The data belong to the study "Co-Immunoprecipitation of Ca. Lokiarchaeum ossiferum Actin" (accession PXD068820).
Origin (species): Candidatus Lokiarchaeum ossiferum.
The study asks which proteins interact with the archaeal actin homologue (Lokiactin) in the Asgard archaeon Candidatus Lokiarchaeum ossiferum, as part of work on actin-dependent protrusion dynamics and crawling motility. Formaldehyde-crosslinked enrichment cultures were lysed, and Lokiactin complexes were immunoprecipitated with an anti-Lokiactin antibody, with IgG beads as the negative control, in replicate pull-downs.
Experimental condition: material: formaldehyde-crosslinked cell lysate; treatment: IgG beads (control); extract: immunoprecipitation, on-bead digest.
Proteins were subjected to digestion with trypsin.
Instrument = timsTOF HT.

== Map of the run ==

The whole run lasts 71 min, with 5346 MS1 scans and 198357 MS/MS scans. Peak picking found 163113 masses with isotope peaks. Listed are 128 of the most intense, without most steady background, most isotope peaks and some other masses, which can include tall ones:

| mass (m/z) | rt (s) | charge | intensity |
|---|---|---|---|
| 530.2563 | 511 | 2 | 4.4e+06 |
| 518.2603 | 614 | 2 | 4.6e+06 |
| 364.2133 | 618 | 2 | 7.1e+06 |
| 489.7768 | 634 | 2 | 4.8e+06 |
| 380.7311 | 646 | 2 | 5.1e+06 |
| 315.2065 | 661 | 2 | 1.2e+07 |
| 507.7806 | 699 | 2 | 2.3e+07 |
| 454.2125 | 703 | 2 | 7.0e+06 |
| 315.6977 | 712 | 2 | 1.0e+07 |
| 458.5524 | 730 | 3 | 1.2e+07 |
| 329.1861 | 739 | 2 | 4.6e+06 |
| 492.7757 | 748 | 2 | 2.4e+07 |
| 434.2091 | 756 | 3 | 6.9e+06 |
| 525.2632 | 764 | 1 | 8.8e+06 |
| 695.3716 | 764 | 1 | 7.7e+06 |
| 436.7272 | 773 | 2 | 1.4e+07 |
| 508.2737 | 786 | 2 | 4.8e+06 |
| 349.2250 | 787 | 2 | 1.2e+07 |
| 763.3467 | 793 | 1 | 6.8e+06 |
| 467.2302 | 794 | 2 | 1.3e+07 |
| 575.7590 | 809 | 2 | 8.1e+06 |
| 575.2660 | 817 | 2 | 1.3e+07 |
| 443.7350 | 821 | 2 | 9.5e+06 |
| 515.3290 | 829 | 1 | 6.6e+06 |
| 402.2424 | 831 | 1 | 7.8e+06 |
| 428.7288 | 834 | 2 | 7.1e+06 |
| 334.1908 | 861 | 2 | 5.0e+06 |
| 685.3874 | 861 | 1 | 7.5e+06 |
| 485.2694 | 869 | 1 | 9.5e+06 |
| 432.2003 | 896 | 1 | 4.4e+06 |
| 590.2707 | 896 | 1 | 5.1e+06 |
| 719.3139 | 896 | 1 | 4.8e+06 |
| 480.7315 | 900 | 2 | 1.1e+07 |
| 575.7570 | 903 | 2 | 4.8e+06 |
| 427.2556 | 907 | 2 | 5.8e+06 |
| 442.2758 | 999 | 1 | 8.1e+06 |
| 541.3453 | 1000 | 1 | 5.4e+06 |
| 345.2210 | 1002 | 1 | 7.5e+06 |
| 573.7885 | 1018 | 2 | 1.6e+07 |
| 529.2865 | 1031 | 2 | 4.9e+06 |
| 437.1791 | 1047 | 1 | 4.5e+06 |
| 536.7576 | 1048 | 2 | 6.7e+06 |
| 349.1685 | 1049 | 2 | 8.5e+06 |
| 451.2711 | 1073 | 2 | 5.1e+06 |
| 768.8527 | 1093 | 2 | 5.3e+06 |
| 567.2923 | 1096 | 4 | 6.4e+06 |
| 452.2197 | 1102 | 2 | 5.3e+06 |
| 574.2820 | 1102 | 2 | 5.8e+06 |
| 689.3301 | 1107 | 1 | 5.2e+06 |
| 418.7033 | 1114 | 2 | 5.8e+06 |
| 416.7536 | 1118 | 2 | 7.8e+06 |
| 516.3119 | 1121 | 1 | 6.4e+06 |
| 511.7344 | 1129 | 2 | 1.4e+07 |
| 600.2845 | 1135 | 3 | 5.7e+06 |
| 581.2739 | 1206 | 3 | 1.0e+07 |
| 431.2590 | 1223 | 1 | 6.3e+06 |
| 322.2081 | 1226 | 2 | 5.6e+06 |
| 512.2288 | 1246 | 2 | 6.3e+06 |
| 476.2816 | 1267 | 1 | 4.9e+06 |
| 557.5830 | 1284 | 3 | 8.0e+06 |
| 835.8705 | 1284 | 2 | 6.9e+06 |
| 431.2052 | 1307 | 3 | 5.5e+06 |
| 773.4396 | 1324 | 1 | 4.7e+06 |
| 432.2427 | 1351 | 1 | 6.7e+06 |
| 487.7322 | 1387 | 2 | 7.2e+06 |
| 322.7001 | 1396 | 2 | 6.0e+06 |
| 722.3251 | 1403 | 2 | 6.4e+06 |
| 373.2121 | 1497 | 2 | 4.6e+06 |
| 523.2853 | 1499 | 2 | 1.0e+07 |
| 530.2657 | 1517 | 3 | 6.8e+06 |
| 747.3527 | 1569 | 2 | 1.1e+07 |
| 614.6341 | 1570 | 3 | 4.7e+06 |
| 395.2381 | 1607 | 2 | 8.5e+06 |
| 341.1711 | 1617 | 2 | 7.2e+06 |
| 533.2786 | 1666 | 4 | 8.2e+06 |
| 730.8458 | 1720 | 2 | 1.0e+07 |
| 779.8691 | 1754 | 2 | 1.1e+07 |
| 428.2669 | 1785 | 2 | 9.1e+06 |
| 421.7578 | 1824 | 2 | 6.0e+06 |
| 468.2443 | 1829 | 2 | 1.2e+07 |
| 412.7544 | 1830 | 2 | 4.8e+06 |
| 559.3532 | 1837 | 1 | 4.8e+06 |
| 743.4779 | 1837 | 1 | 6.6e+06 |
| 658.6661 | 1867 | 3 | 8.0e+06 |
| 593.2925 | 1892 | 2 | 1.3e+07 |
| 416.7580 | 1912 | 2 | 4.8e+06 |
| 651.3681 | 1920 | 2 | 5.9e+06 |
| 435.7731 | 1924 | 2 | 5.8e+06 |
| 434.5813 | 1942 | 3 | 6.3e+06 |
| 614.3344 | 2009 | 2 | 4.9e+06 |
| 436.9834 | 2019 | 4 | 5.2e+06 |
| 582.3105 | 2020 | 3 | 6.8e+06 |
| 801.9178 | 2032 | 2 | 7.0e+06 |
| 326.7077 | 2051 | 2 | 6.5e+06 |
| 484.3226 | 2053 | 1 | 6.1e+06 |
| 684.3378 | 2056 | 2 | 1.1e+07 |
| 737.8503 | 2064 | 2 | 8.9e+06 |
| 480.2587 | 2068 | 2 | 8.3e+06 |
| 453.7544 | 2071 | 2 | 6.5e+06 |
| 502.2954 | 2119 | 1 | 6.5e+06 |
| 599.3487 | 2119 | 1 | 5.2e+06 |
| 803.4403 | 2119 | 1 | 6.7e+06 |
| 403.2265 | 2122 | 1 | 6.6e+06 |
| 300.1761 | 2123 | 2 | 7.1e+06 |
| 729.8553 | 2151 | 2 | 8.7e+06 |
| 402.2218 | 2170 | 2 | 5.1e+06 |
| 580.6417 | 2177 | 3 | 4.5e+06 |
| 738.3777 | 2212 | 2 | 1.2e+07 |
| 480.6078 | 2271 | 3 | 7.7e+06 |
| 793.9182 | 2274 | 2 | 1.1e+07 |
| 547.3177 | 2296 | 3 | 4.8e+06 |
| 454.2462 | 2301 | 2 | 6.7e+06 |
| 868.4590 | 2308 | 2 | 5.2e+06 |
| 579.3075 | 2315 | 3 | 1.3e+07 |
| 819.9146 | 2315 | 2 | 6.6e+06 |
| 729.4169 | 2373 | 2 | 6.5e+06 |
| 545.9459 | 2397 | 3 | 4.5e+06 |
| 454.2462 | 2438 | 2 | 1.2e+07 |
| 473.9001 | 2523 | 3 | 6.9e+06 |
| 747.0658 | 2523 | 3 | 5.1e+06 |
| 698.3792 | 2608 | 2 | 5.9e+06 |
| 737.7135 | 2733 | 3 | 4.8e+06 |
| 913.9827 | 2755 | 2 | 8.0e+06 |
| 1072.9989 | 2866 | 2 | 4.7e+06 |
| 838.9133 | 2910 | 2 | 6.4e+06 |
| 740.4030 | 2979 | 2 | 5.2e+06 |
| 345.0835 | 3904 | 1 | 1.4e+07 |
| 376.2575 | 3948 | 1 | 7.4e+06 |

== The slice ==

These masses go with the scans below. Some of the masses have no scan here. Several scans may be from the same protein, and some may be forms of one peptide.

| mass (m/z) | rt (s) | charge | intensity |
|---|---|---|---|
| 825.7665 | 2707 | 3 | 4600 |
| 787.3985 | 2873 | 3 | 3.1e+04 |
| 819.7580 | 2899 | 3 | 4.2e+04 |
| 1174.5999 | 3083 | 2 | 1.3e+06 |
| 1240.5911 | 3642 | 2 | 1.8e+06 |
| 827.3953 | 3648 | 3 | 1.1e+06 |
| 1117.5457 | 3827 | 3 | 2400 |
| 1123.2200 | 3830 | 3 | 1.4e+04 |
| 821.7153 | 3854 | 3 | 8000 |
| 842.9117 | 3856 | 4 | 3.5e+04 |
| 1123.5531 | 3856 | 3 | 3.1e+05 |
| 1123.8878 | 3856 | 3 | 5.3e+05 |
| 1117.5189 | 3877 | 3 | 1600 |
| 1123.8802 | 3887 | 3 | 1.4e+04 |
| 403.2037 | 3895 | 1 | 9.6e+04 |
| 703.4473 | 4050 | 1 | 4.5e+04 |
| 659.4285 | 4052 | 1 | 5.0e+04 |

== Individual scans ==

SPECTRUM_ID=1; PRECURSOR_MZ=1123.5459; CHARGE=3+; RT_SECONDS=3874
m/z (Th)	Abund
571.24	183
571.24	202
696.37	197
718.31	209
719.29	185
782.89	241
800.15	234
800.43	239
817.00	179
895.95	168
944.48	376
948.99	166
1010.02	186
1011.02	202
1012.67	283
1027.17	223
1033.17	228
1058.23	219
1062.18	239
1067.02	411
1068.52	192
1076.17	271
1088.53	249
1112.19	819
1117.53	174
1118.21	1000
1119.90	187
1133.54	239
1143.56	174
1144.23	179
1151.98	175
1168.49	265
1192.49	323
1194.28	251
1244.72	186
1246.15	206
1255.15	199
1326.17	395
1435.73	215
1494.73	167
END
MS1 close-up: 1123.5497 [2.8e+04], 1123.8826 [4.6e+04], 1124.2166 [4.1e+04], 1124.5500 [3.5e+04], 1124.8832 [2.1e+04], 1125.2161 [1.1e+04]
Proposed peptides:
  EQQNAFYEILNMPNLNEEQRN[+0.9840]GFIQSLK | 0.35
  EQQNAFYEILNMPN[+0.9840]LNEEQRNGFIQSLK | 0.05
  EQQNAFYEILNMPNLN[+0.9840]EEQRNGFIQSLK | 0.05
  EQQNAFYEILNMPNLNEEQRNGFIQ[+0.9840]SLK | 0.05
Same sequence; the site is what is uncertain.
Protein: Immunoglobulin G-binding protein A (spa, P38507, Staphylococcus aureus), a common contaminant, if the peptide is right
Marked peaks, taking the likeliest candidate: 1067.02 [y18(2+)]; 1326.17 [y22(2+)]; 944.48 [y16(2+)]; 718.31 [b6]; 571.24 [b5]; 1010.02 [y17(2+)]; 1117.53 [p-H2O(3+)]; 895.95 [y15(2+)]

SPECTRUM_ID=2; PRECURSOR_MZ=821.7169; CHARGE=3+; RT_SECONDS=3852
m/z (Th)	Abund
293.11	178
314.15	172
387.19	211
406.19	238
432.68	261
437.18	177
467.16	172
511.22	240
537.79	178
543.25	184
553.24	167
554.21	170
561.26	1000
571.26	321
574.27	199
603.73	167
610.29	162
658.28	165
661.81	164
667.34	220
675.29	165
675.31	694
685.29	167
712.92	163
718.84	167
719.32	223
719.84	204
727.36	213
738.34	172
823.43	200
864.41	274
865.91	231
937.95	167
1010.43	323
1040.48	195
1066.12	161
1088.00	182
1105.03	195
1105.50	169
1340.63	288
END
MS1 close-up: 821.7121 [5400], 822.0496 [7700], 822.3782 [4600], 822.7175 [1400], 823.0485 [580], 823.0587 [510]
Proposed peptides:
  EQQNAFYEILN[-17.0265]MPNLNEEQR | 0.15
  EQQNAFYEILNMPN[-17.0265]LNEEQR | 0.15
Same sequence; the site is what is uncertain.
Protein: Immunoglobulin G-binding protein A (spa, P38507, Staphylococcus aureus), a common contaminant, if the peptide is right
Marked peaks, taking the likeliest candidate: 561.26 [y4]; 675.31 [y5]; 1010.43 [b8]; 571.26 [b5]; 1340.63 [y11]; 864.41 [y14-H2O(2+)]; 511.22 [AFYE internal]; 727.36 [y12(2+)]; 543.25 [y4-H2O]; 293.11 [YE internal]; 314.15 [QNA internal]; 554.21 [b5-NH3]; 1105.50 [b9-H2O]; 553.24 [b5-H2O]; 718.84 [y12-NH3(2+)]; 937.95 [y15-H2O(2+)]; 658.28 [y5-NH3]; 661.81 [y11-H2O(2+)]

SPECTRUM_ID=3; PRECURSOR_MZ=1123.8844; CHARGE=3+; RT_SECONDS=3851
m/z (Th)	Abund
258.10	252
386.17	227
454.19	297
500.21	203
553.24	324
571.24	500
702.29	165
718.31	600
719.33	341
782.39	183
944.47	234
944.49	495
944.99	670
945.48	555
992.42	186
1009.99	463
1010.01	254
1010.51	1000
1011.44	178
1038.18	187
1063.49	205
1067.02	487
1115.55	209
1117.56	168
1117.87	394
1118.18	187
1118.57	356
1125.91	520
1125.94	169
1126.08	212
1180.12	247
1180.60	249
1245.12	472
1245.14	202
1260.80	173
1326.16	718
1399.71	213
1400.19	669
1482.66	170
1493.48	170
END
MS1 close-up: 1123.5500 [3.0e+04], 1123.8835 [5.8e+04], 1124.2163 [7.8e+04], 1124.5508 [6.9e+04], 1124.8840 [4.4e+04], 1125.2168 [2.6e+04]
Proposed peptides:
  EQQNAFYEILNMPNLNEEQ[+0.9840]RNGFIQSLK isolated at M+1 | 0.65
  EQQNAFYEILN[+0.9840]MPNLNEEQRN[+0.9840]GFIQSLK | 0.10
Protein: Immunoglobulin G-binding protein A (spa, P38507, Staphylococcus aureus), a common contaminant, if the peptide is right
Marked peaks, taking the likeliest candidate: 1326.16 [y22(2+)]; 944.99 [y16(2+)+i]; 718.31 [b6]; 571.24 [b5]; 944.49 [y16(2+)]; 1067.02 [y18(2+)]; 1009.99 [y17(2+)]; 1117.87 [p-NH3(3+)]; 553.24 [b5-H2O]; 1180.12 [y20(2+)]; 386.17 [b3]; 1399.71 [y23(2+)]; 500.21 [b4]; 992.42 [b8-H2O]; 782.39 [y13(2+)]; 1117.56 [p-H2O(3+)]

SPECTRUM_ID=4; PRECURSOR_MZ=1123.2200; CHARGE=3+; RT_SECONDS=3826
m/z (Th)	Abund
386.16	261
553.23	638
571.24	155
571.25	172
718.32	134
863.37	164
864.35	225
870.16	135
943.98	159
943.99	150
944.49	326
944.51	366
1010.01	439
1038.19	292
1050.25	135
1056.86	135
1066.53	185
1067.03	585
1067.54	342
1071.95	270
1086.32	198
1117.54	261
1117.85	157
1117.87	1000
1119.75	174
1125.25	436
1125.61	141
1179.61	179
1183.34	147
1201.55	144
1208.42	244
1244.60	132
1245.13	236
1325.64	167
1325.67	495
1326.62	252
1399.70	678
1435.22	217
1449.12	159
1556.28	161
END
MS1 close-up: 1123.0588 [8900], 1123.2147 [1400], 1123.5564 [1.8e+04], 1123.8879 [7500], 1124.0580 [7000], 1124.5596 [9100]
Proposed peptides:
  EQQNAFYEILNMPNLNEEQRNGFIQSLK | 0.60
Protein: Immunoglobulin G-binding protein A (spa, P38507, Staphylococcus aureus), a common contaminant, if the peptide is right
Marked peaks: 1117.87 [p-NH3(3+)+i]; 553.23 [b5-H2O]; 1325.67 [y22(2+)]; 944.49 [y16(2+)+i]; 386.16 [b3]; 1117.54 [p-NH3(3+)]; 864.35 [b7-NH3]; 1066.53 [y18(2+)]; 1179.61 [y20(2+)]; 863.37 [b7-H2O]; 571.24 [b5]; 943.99 [y16(2+)]; 718.32 [b6]

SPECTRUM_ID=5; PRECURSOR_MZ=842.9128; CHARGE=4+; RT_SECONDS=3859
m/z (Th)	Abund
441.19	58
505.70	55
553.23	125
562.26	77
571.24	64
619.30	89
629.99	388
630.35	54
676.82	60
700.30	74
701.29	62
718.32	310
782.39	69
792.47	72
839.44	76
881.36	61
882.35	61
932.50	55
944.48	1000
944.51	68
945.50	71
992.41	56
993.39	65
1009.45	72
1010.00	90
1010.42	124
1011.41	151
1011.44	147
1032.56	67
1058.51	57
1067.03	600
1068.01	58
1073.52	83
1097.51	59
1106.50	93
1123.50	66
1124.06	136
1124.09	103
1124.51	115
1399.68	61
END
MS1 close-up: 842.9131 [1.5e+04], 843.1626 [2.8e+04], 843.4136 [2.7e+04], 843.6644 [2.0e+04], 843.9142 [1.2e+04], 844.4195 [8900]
Proposed peptides:
  EQQNAFYEILNMPNLNEEQRN[+0.9840]GFIQSLK | 0.65
  EQQNAFYEILNMPNLN[+0.9840]EEQRNGFIQSLK | 0.10
  EQQNAFYEILNMPNLNEEQ[+0.9840]RNGFIQSLK | 0.05
Same sequence; the site is what is uncertain.
Protein: Immunoglobulin G-binding protein A (spa, P38507, Staphylococcus aureus), a common contaminant
Marked peaks, taking the likeliest candidate: 944.48 [y16(2+)]; 1067.03 [y18(2+)]; 629.99 [y16(3+)]; 718.32 [b6]; 1011.41 [b8+i]; 553.23 [b5-H2O]; 1010.42 [b8]; 1010.00 [y17(2+)]; 700.30 [b6-H2O]; 792.47 [y7]; 782.39 [y13(2+)]; 1123.50 [b9]; 993.39 [b8-NH3]; 571.24 [b5]; 701.29 [b6-NH3]; 1399.68 [y23(2+)]; 1058.51 [y18-NH3(2+)]; 992.41 [b8-H2O]

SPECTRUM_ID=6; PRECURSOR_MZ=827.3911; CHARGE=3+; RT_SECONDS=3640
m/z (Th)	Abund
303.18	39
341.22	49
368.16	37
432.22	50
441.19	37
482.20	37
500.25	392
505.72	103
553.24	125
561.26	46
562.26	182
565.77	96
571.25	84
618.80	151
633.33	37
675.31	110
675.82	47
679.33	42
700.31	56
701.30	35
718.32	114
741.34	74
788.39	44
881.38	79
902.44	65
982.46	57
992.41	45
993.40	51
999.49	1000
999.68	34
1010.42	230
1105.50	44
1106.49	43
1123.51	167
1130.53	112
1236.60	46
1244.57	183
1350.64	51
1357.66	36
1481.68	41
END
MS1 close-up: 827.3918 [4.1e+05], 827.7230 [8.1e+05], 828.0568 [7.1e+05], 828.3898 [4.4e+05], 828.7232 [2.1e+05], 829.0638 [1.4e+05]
Proposed peptides:
  EQQNAFYEILNMPNLNEEQR | 0.99
Protein: Immunoglobulin G-binding protein A (spa, P38507, Staphylococcus aureus), a common contaminant
Marked peaks: 999.49 [y8]; 500.25 [y8(2+)]; 1010.42 [b8]; 1244.57 [y10]; 1123.51 [b9]; 553.24 [b5-H2O]; 718.32 [b6]; 1130.53 [y9]; 675.31 [y5]; 565.77 [y9(2+)]; 571.25 [b5]; 881.38 [b7]; 902.44 [y7]; 982.46 [y8-NH3]; 700.31 [b6-H2O]; 993.40 [b8-NH3]; 1350.64 [b11]; 432.22 [y3]; 341.22 [ILN internal]; 561.26 [y4]; 1236.60 [b10]; 992.41 [b8-H2O]; 1105.50 [b9-H2O]; 788.39 [y6]; 1106.49 [b9-NH3]; 679.33 [y11(2+)]; 1481.68 [b12]; 303.18 [y2]; 368.16 [b3-H2O]; 482.20 [b4-H2O]; 1357.66 [y11]

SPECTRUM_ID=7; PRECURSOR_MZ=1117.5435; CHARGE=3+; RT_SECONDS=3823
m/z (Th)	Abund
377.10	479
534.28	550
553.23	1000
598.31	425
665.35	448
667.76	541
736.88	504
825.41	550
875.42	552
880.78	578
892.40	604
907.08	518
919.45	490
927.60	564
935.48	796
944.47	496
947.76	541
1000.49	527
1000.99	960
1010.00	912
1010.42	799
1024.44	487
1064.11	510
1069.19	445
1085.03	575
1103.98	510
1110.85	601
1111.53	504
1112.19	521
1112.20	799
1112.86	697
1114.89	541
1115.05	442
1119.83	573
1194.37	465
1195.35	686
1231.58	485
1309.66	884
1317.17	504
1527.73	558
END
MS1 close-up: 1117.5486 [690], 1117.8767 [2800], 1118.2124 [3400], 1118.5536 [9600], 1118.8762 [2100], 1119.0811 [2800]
Proposed peptides:
  EQQNAFYEILNMPN[-17.0265]LNEEQRNGFIQSLK | 0.10
  EQQNAFYEILNMPNLNEEQRN[-17.0265]GFIQSLK | 0.10
  EQQNAFYEILNMPNLN[-17.0265]EEQRNGFIQSLK | 0.10
  EQQNAFYEILNMPNLNEEQRNGFIQ[-17.0265]SLK | 0.05
Same sequence; the site is what is uncertain.
Protein: Immunoglobulin G-binding protein A (spa, P38507, Staphylococcus aureus), a common contaminant, if the peptide is right
Marked peaks, taking the likeliest candidate: 553.23 [b5-H2O]; 1000.99 [y17(2+)]; 1010.42 [b8]; 935.48 [y16(2+)]; 1111.53 [p-H2O(3+)]; 1317.17 [y22(2+)]

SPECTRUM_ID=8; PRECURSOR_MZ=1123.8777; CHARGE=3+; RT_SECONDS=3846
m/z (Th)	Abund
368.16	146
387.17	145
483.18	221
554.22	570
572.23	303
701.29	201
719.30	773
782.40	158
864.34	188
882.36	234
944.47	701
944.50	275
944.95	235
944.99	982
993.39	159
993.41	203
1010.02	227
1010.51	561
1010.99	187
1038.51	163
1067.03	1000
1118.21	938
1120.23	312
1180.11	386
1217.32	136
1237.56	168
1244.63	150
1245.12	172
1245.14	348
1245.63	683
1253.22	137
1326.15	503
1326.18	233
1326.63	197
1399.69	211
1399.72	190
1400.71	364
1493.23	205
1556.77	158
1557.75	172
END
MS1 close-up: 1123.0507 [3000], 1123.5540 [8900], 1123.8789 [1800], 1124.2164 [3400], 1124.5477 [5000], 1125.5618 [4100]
Proposed peptides:
  EQQN[+0.9840]AFYEILNMPNLNEEQRN[+0.9840]GFIQSLK | 0.55
  EQQN[+0.9840]AFYEILNMPNLN[+0.9840]EEQRNGFIQSLK | 0.10
  EQQN[+0.9840]AFYEILNMPNLNEEQRNGFIQ[+0.9840]SLK | 0.10
  EQQN[+0.9840]AFYEILNMPNLNEEQ[+0.9840]RNGFIQSLK | 0.05
Same sequence; the site is what is uncertain.
Protein: Immunoglobulin G-binding protein A (spa, P38507, Staphylococcus aureus), a common contaminant, if the peptide is right
Marked peaks, taking the likeliest candidate: 1067.03 [y18(2+)]; 1118.21 [p-NH3(3+)]; 719.30 [b6]; 944.47 [y16(2+)]; 1245.63 [y21(2+)+2i]; 554.22 [b5-H2O]; 1326.15 [y22(2+)]; 1180.11 [y20(2+)]; 1245.14 [y21(2+)+i]; 572.23 [b5]; 882.36 [b7]; 1010.02 [y17(2+)]; 483.18 [b4-H2O]; 1399.69 [y23(2+)]; 701.29 [b6-H2O]; 864.34 [b7-H2O]; 1237.56 [b10]; 993.39 [b8-H2O]; 782.40 [y13(2+)]; 1556.77 [y26(2+)]; 1244.63 [y21(2+)]; 368.16 [b3-H2O]

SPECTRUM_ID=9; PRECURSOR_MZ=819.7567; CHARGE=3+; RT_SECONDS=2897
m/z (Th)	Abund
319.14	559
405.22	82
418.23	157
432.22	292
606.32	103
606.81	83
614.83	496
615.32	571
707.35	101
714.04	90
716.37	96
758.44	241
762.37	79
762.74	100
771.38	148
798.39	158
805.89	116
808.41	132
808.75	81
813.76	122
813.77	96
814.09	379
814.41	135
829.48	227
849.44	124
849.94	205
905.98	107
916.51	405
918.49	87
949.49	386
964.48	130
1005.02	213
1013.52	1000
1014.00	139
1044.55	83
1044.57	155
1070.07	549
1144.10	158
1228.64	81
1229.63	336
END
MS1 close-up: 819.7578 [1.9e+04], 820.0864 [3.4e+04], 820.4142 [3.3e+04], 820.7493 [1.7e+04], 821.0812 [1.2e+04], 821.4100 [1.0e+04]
Proposed peptides:
  NGFIQSLKDDPSQSAN[-17.0265]LLAEAKK | 0.20
  NGFIQSLKDDPSQ[-17.0265]SANLLAEAKK | 0.15
Same sequence; the site is what is uncertain.
Protein: Immunoglobulin G-binding protein A (spa, P38507, Staphylococcus aureus), a common contaminant, if the peptide is right
Marked peaks, taking the likeliest candidate: 1013.52 [y19(2+)]; 319.14 [b3]; 1070.07 [y20(2+)]; 949.49 [y18(2+)]; 432.22 [b4]; 849.94 [y16(2+)+i]; 849.44 [y16(2+)]; 813.76 [p-H2O(3+)]; 905.98 [y17(2+)]; 762.74 [y21(3+)]

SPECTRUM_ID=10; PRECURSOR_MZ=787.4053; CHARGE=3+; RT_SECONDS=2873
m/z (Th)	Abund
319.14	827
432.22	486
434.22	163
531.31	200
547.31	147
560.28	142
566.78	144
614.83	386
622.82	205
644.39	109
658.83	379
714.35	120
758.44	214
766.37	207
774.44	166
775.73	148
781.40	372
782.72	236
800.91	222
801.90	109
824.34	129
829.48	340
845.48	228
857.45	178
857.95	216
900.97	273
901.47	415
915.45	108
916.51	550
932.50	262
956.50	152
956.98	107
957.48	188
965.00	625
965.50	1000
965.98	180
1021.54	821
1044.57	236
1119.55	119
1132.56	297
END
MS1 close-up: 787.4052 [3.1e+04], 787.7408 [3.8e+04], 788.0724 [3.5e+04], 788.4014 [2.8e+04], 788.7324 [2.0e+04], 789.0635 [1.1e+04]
Proposed peptides: no peptide assigned

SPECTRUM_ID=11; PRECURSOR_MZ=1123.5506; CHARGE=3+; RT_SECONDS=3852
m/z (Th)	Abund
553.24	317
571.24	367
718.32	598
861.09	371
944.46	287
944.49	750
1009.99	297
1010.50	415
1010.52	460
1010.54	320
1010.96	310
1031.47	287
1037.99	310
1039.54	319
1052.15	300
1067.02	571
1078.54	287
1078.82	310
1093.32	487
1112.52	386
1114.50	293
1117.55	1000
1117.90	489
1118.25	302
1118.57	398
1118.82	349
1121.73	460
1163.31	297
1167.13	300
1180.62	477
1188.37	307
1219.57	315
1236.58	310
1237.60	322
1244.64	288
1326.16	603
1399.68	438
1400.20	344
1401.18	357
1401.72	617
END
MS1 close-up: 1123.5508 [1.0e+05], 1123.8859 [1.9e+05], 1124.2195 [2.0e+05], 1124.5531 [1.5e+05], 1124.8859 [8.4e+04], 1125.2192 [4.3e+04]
Proposed peptides:
  EQQNAFYEILNMPNLNEEQRN[+0.9840]GFIQSLK | 0.35
  EQQNAFYEILNMPN[+0.9840]LNEEQRNGFIQSLK | 0.05
  EQQNAFYEILNMPNLN[+0.9840]EEQRNGFIQSLK | 0.05
  EQQNAFYEILNMPNLNEEQRNGFIQ[+0.9840]SLK | 0.05
Same sequence; the site is what is uncertain.
Protein: Immunoglobulin G-binding protein A (spa, P38507, Staphylococcus aureus), a common contaminant, if the peptide is right
Marked peaks, taking the likeliest candidate: 1117.55 [p-H2O(3+)]; 944.49 [y16(2+)]; 1326.16 [y22(2+)]; 718.32 [b6]; 1067.02 [y18(2+)]; 1399.68 [y23(2+)]; 571.24 [b5]; 553.24 [b5-H2O]; 1219.57 [b10-NH3]; 1236.58 [b10]; 1009.99 [y17(2+)]; 1244.64 [y21(2+)]

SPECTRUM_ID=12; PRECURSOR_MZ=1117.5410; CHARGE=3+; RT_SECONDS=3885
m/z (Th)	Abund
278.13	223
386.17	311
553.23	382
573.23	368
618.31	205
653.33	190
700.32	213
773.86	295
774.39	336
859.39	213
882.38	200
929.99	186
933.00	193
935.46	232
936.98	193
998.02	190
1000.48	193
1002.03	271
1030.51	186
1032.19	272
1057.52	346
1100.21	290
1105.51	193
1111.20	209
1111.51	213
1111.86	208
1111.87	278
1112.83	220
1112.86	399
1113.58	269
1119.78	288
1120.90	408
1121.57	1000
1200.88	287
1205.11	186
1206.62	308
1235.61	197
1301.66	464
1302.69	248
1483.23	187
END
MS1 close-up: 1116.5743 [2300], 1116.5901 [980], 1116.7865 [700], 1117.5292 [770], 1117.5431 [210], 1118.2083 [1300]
Proposed peptides:
  EQQNAFYEILNMPNLNEEQRN[-17.0265]GFIQSLK | 0.15
  EQQNAFYEILNMPNLNEEQRNGFIQ[-17.0265]SLK | 0.10
  EQQNAFYEILNMPNLNEEQ[-17.0265]RNGFIQSLK | 0.10
Same sequence; the site is what is uncertain.
Protein: Immunoglobulin G-binding protein A (spa, P38507, Staphylococcus aureus), a common contaminant, if the peptide is right
Marked peaks, taking the likeliest candidate: 553.23 [b5-H2O]; 386.17 [b3]; 1302.69 [y11]; 935.46 [y16(2+)]; 700.32 [b6-H2O]; 1111.86 [p-NH3(3+)]; 1235.61 [y21(2+)]; 1105.51 [b9-H2O]; 1483.23 [y25(2+)]

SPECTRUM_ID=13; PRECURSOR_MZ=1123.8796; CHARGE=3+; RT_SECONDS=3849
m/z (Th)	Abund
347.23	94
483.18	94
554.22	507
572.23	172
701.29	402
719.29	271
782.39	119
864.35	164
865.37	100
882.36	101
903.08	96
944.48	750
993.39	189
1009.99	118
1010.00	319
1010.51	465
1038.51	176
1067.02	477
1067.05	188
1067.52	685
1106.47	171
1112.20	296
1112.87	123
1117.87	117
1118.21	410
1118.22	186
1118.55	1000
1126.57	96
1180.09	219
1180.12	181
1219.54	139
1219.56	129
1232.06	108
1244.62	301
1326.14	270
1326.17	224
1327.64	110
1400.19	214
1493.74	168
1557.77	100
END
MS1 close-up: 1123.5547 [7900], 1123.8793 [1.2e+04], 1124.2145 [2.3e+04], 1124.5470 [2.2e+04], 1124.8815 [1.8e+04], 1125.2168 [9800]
Proposed peptides:
  EQQN[+0.9840]AFYEILNMPNLNEEQRN[+0.9840]GFIQSLK | 0.25
  EQQ[+0.9840]NAFYEILNMPNLNEEQRN[+0.9840]GFIQSLK | 0.20
  EQ[+0.9840]QNAFYEILNMPNLNEEQRN[+0.9840]GFIQSLK | 0.15
Same sequence; the site is what is uncertain.
Protein: Immunoglobulin G-binding protein A (spa, P38507, Staphylococcus aureus), a common contaminant, if the peptide is right
Marked peaks, taking the likeliest candidate: 944.48 [y16(2+)]; 1067.52 [y18(2+)+i]; 554.22 [b5-H2O]; 1067.02 [y18(2+)]; 1010.51 [y17(2+)+i]; 1118.21 [p-NH3(3+)]; 701.29 [b6-H2O]; 1010.00 [y17(2+)]; 1244.62 [y21(2+)]; 719.29 [b6]; 1326.17 [y22(2+)]; 993.39 [b8-H2O]; 1180.12 [y20(2+)]; 572.23 [b5]; 1106.47 [b9-H2O]; 864.35 [b7-H2O]; 1219.56 [b10-H2O]; 782.39 [y13(2+)]; 1117.87 [p-H2O(3+)]; 1232.06 [b20(2+)]; 882.36 [b7]; 347.23 [y3]; 483.18 [b4-H2O]

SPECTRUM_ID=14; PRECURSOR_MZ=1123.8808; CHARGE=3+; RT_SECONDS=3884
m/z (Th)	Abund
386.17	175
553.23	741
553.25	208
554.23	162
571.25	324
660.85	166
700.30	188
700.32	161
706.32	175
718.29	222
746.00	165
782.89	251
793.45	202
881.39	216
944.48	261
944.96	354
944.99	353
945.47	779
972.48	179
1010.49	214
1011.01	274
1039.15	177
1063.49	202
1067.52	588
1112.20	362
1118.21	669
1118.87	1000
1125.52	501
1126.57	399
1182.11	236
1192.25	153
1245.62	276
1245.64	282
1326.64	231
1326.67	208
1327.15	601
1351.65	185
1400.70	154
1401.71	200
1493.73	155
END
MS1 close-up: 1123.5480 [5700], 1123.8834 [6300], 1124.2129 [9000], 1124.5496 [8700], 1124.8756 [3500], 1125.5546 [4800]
Proposed peptides:
  EQQNAFYEILNMPNLN[+0.9840]EEQRN[+0.9840]GFIQSLK | 0.25
  EQQNAFYEILNMPNLNEEQRN[+0.9840]GFIQ[+0.9840]SLK | 0.25
  EQQNAFYEILNMPNLN[+0.9840]EEQRNGFIQ[+0.9840]SLK | 0.10
  EQQNAFYEILNMPNLNEEQ[+0.9840]RN[+0.9840]GFIQSLK | 0.05
Same sequence; the site is what is uncertain.
Protein: Immunoglobulin G-binding protein A (spa, P38507, Staphylococcus aureus), a common contaminant, if the peptide is right
Marked peaks, taking the likeliest candidate: 553.23 [b5-H2O]; 1118.21 [p-NH3(3+)]; 1067.52 [y18(2+)]; 944.96 [y16(2+)]; 571.25 [b5]; 782.89 [y13(2+)]; 881.39 [b7]; 1010.49 [y17(2+)]; 1326.67 [y22(2+)]; 700.30 [b6-H2O]; 386.17 [b3]; 660.85 [y11(2+)]; 554.23 [b5-NH3]

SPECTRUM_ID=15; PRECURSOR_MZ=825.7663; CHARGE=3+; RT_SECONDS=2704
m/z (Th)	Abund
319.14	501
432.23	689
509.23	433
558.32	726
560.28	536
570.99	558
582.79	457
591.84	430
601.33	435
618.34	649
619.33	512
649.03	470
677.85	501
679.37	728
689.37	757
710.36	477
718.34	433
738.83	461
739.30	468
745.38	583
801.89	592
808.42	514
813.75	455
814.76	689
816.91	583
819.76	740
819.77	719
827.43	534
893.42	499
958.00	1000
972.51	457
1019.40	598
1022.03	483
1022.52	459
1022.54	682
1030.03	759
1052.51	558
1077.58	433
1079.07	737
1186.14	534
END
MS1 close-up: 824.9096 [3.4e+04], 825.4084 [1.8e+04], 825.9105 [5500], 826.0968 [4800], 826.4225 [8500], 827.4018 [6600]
Proposed peptides:
  NGFIQSLKDDPSQSAN[+0.9840]LLAEAKK | 0.25
  NGFIQSLKDDPSQ[+0.9840]SANLLAEAKK | 0.20
  NGFIQSLKDDPSQSANLLAEAKK isolated at M+1 | 0.10
Protein: Immunoglobulin G-binding protein A (spa, P38507, Staphylococcus aureus), a common contaminant, if the peptide is right
Marked peaks, taking the likeliest candidate: 819.76 [p-H2O(3+)]; 1079.07 [y20(2+)]; 679.37 [y13(2+)]; 432.23 [b4]; 1022.54 [y19(2+)]; 560.28 [b5]; 319.14 [b3]

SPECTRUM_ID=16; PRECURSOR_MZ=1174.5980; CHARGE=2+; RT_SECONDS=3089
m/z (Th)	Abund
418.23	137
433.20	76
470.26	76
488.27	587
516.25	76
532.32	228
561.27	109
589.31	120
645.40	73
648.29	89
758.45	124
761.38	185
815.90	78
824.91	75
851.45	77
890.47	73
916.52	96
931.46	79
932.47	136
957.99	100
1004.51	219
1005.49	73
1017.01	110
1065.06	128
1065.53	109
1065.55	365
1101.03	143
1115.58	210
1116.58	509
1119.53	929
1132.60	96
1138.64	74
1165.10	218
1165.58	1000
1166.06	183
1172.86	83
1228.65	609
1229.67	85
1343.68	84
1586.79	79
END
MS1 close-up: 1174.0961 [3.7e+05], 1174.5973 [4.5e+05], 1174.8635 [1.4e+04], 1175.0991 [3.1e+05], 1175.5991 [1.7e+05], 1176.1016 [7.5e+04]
Proposed peptides:
  N[+0.9840]GFIQSLKDDPSQSANLLAEAK isolated at M+1 | 0.85
Protein: Immunoglobulin G-binding protein A (spa, P38507, Staphylococcus aureus), a common contaminant
Marked peaks: 1165.58 [p-NH3(2+)]; 1119.53 [b10]; 1228.65 [y12]; 1116.58 [y21(2+)]; 1004.51 [b9]; 1165.10 [p-H2O(2+)]; 761.38 [b7]; 1101.03 [b21(2+)]; 418.23 [y4]; 758.45 [y7]; 1065.53 [b20(2+)]; 561.27 [b5]; 957.99 [y18(2+)]; 916.52 [y9]; 648.29 [b6]; 1343.68 [y13]; 1586.79 [y15]; 433.20 [b4]

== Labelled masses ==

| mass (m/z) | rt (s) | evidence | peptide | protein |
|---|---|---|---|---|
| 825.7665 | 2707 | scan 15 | NGFIQSLKDDPSQSAN[+0.9840]LLAEAKK (only a guess) | spa of Staphylococcus aureus, a contaminant, if the peptide is right |
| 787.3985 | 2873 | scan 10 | not assigned | - |
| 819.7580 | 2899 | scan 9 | NGFIQSLKDDPSQSAN[-17.0265]LLAEAKK (only a guess) | spa of Staphylococcus aureus, a contaminant, if the peptide is right |
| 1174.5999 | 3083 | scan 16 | N[+0.9840]GFIQSLKDDPSQSANLLAEAK isolated at M+1 | spa of Staphylococcus aureus, a contaminant |
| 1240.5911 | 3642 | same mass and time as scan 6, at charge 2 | EQQNAFYEILNMPNLNEEQR | spa of Staphylococcus aureus, a contaminant |
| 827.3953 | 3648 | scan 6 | EQQNAFYEILNMPNLNEEQR | spa of Staphylococcus aureus, a contaminant |
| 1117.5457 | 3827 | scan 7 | EQQNAFYEILNMPN[-17.0265]LNEEQRNGFIQSLK (only a guess) | spa of Staphylococcus aureus, a contaminant, if the peptide is right |
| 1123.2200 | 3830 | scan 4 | EQQNAFYEILNMPNLNEEQRNGFIQSLK (uncertain) | spa of Staphylococcus aureus, a contaminant, if the peptide is right |
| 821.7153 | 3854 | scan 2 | EQQNAFYEILN[-17.0265]MPNLNEEQR (only a guess) | spa of Staphylococcus aureus, a contaminant, if the peptide is right |
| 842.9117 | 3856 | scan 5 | EQQNAFYEILNMPNLNEEQRN[+0.9840]GFIQSLK (site uncertain) | spa of Staphylococcus aureus, a contaminant |
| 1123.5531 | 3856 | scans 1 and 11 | EQQNAFYEILNMPNLNEEQRN[+0.9840]GFIQSLK (only a guess) | spa of Staphylococcus aureus, a contaminant, if the peptide is right |
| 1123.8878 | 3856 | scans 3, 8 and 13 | EQQNAFYEILNMPNLNEEQ[+0.9840]RNGFIQSLK isolated at M+1 (uncertain) | spa of Staphylococcus aureus, a contaminant, if the peptide is right |
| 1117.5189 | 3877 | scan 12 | EQQNAFYEILNMPNLNEEQRN[-17.0265]GFIQSLK (only a guess) | spa of Staphylococcus aureus, a contaminant, if the peptide is right |
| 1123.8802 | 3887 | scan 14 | EQQNAFYEILNMPNLN[+0.9840]EEQRN[+0.9840]GFIQSLK (only a guess) | spa of Staphylococcus aureus, a contaminant, if the peptide is right |
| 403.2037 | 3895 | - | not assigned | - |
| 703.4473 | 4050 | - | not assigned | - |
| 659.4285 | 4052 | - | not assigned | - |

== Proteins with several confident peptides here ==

- Scans 5, 6 and 16: 3 peptides of Immunoglobulin G-binding protein A (spa, P38507, Staphylococcus aureus), a common contaminant. These scans cover residues 161-202 of its 508 residues. Scans 1, 2, 3, 4, 7, 8, 9, 11, 12, 13, 14 and 15 may belong here too.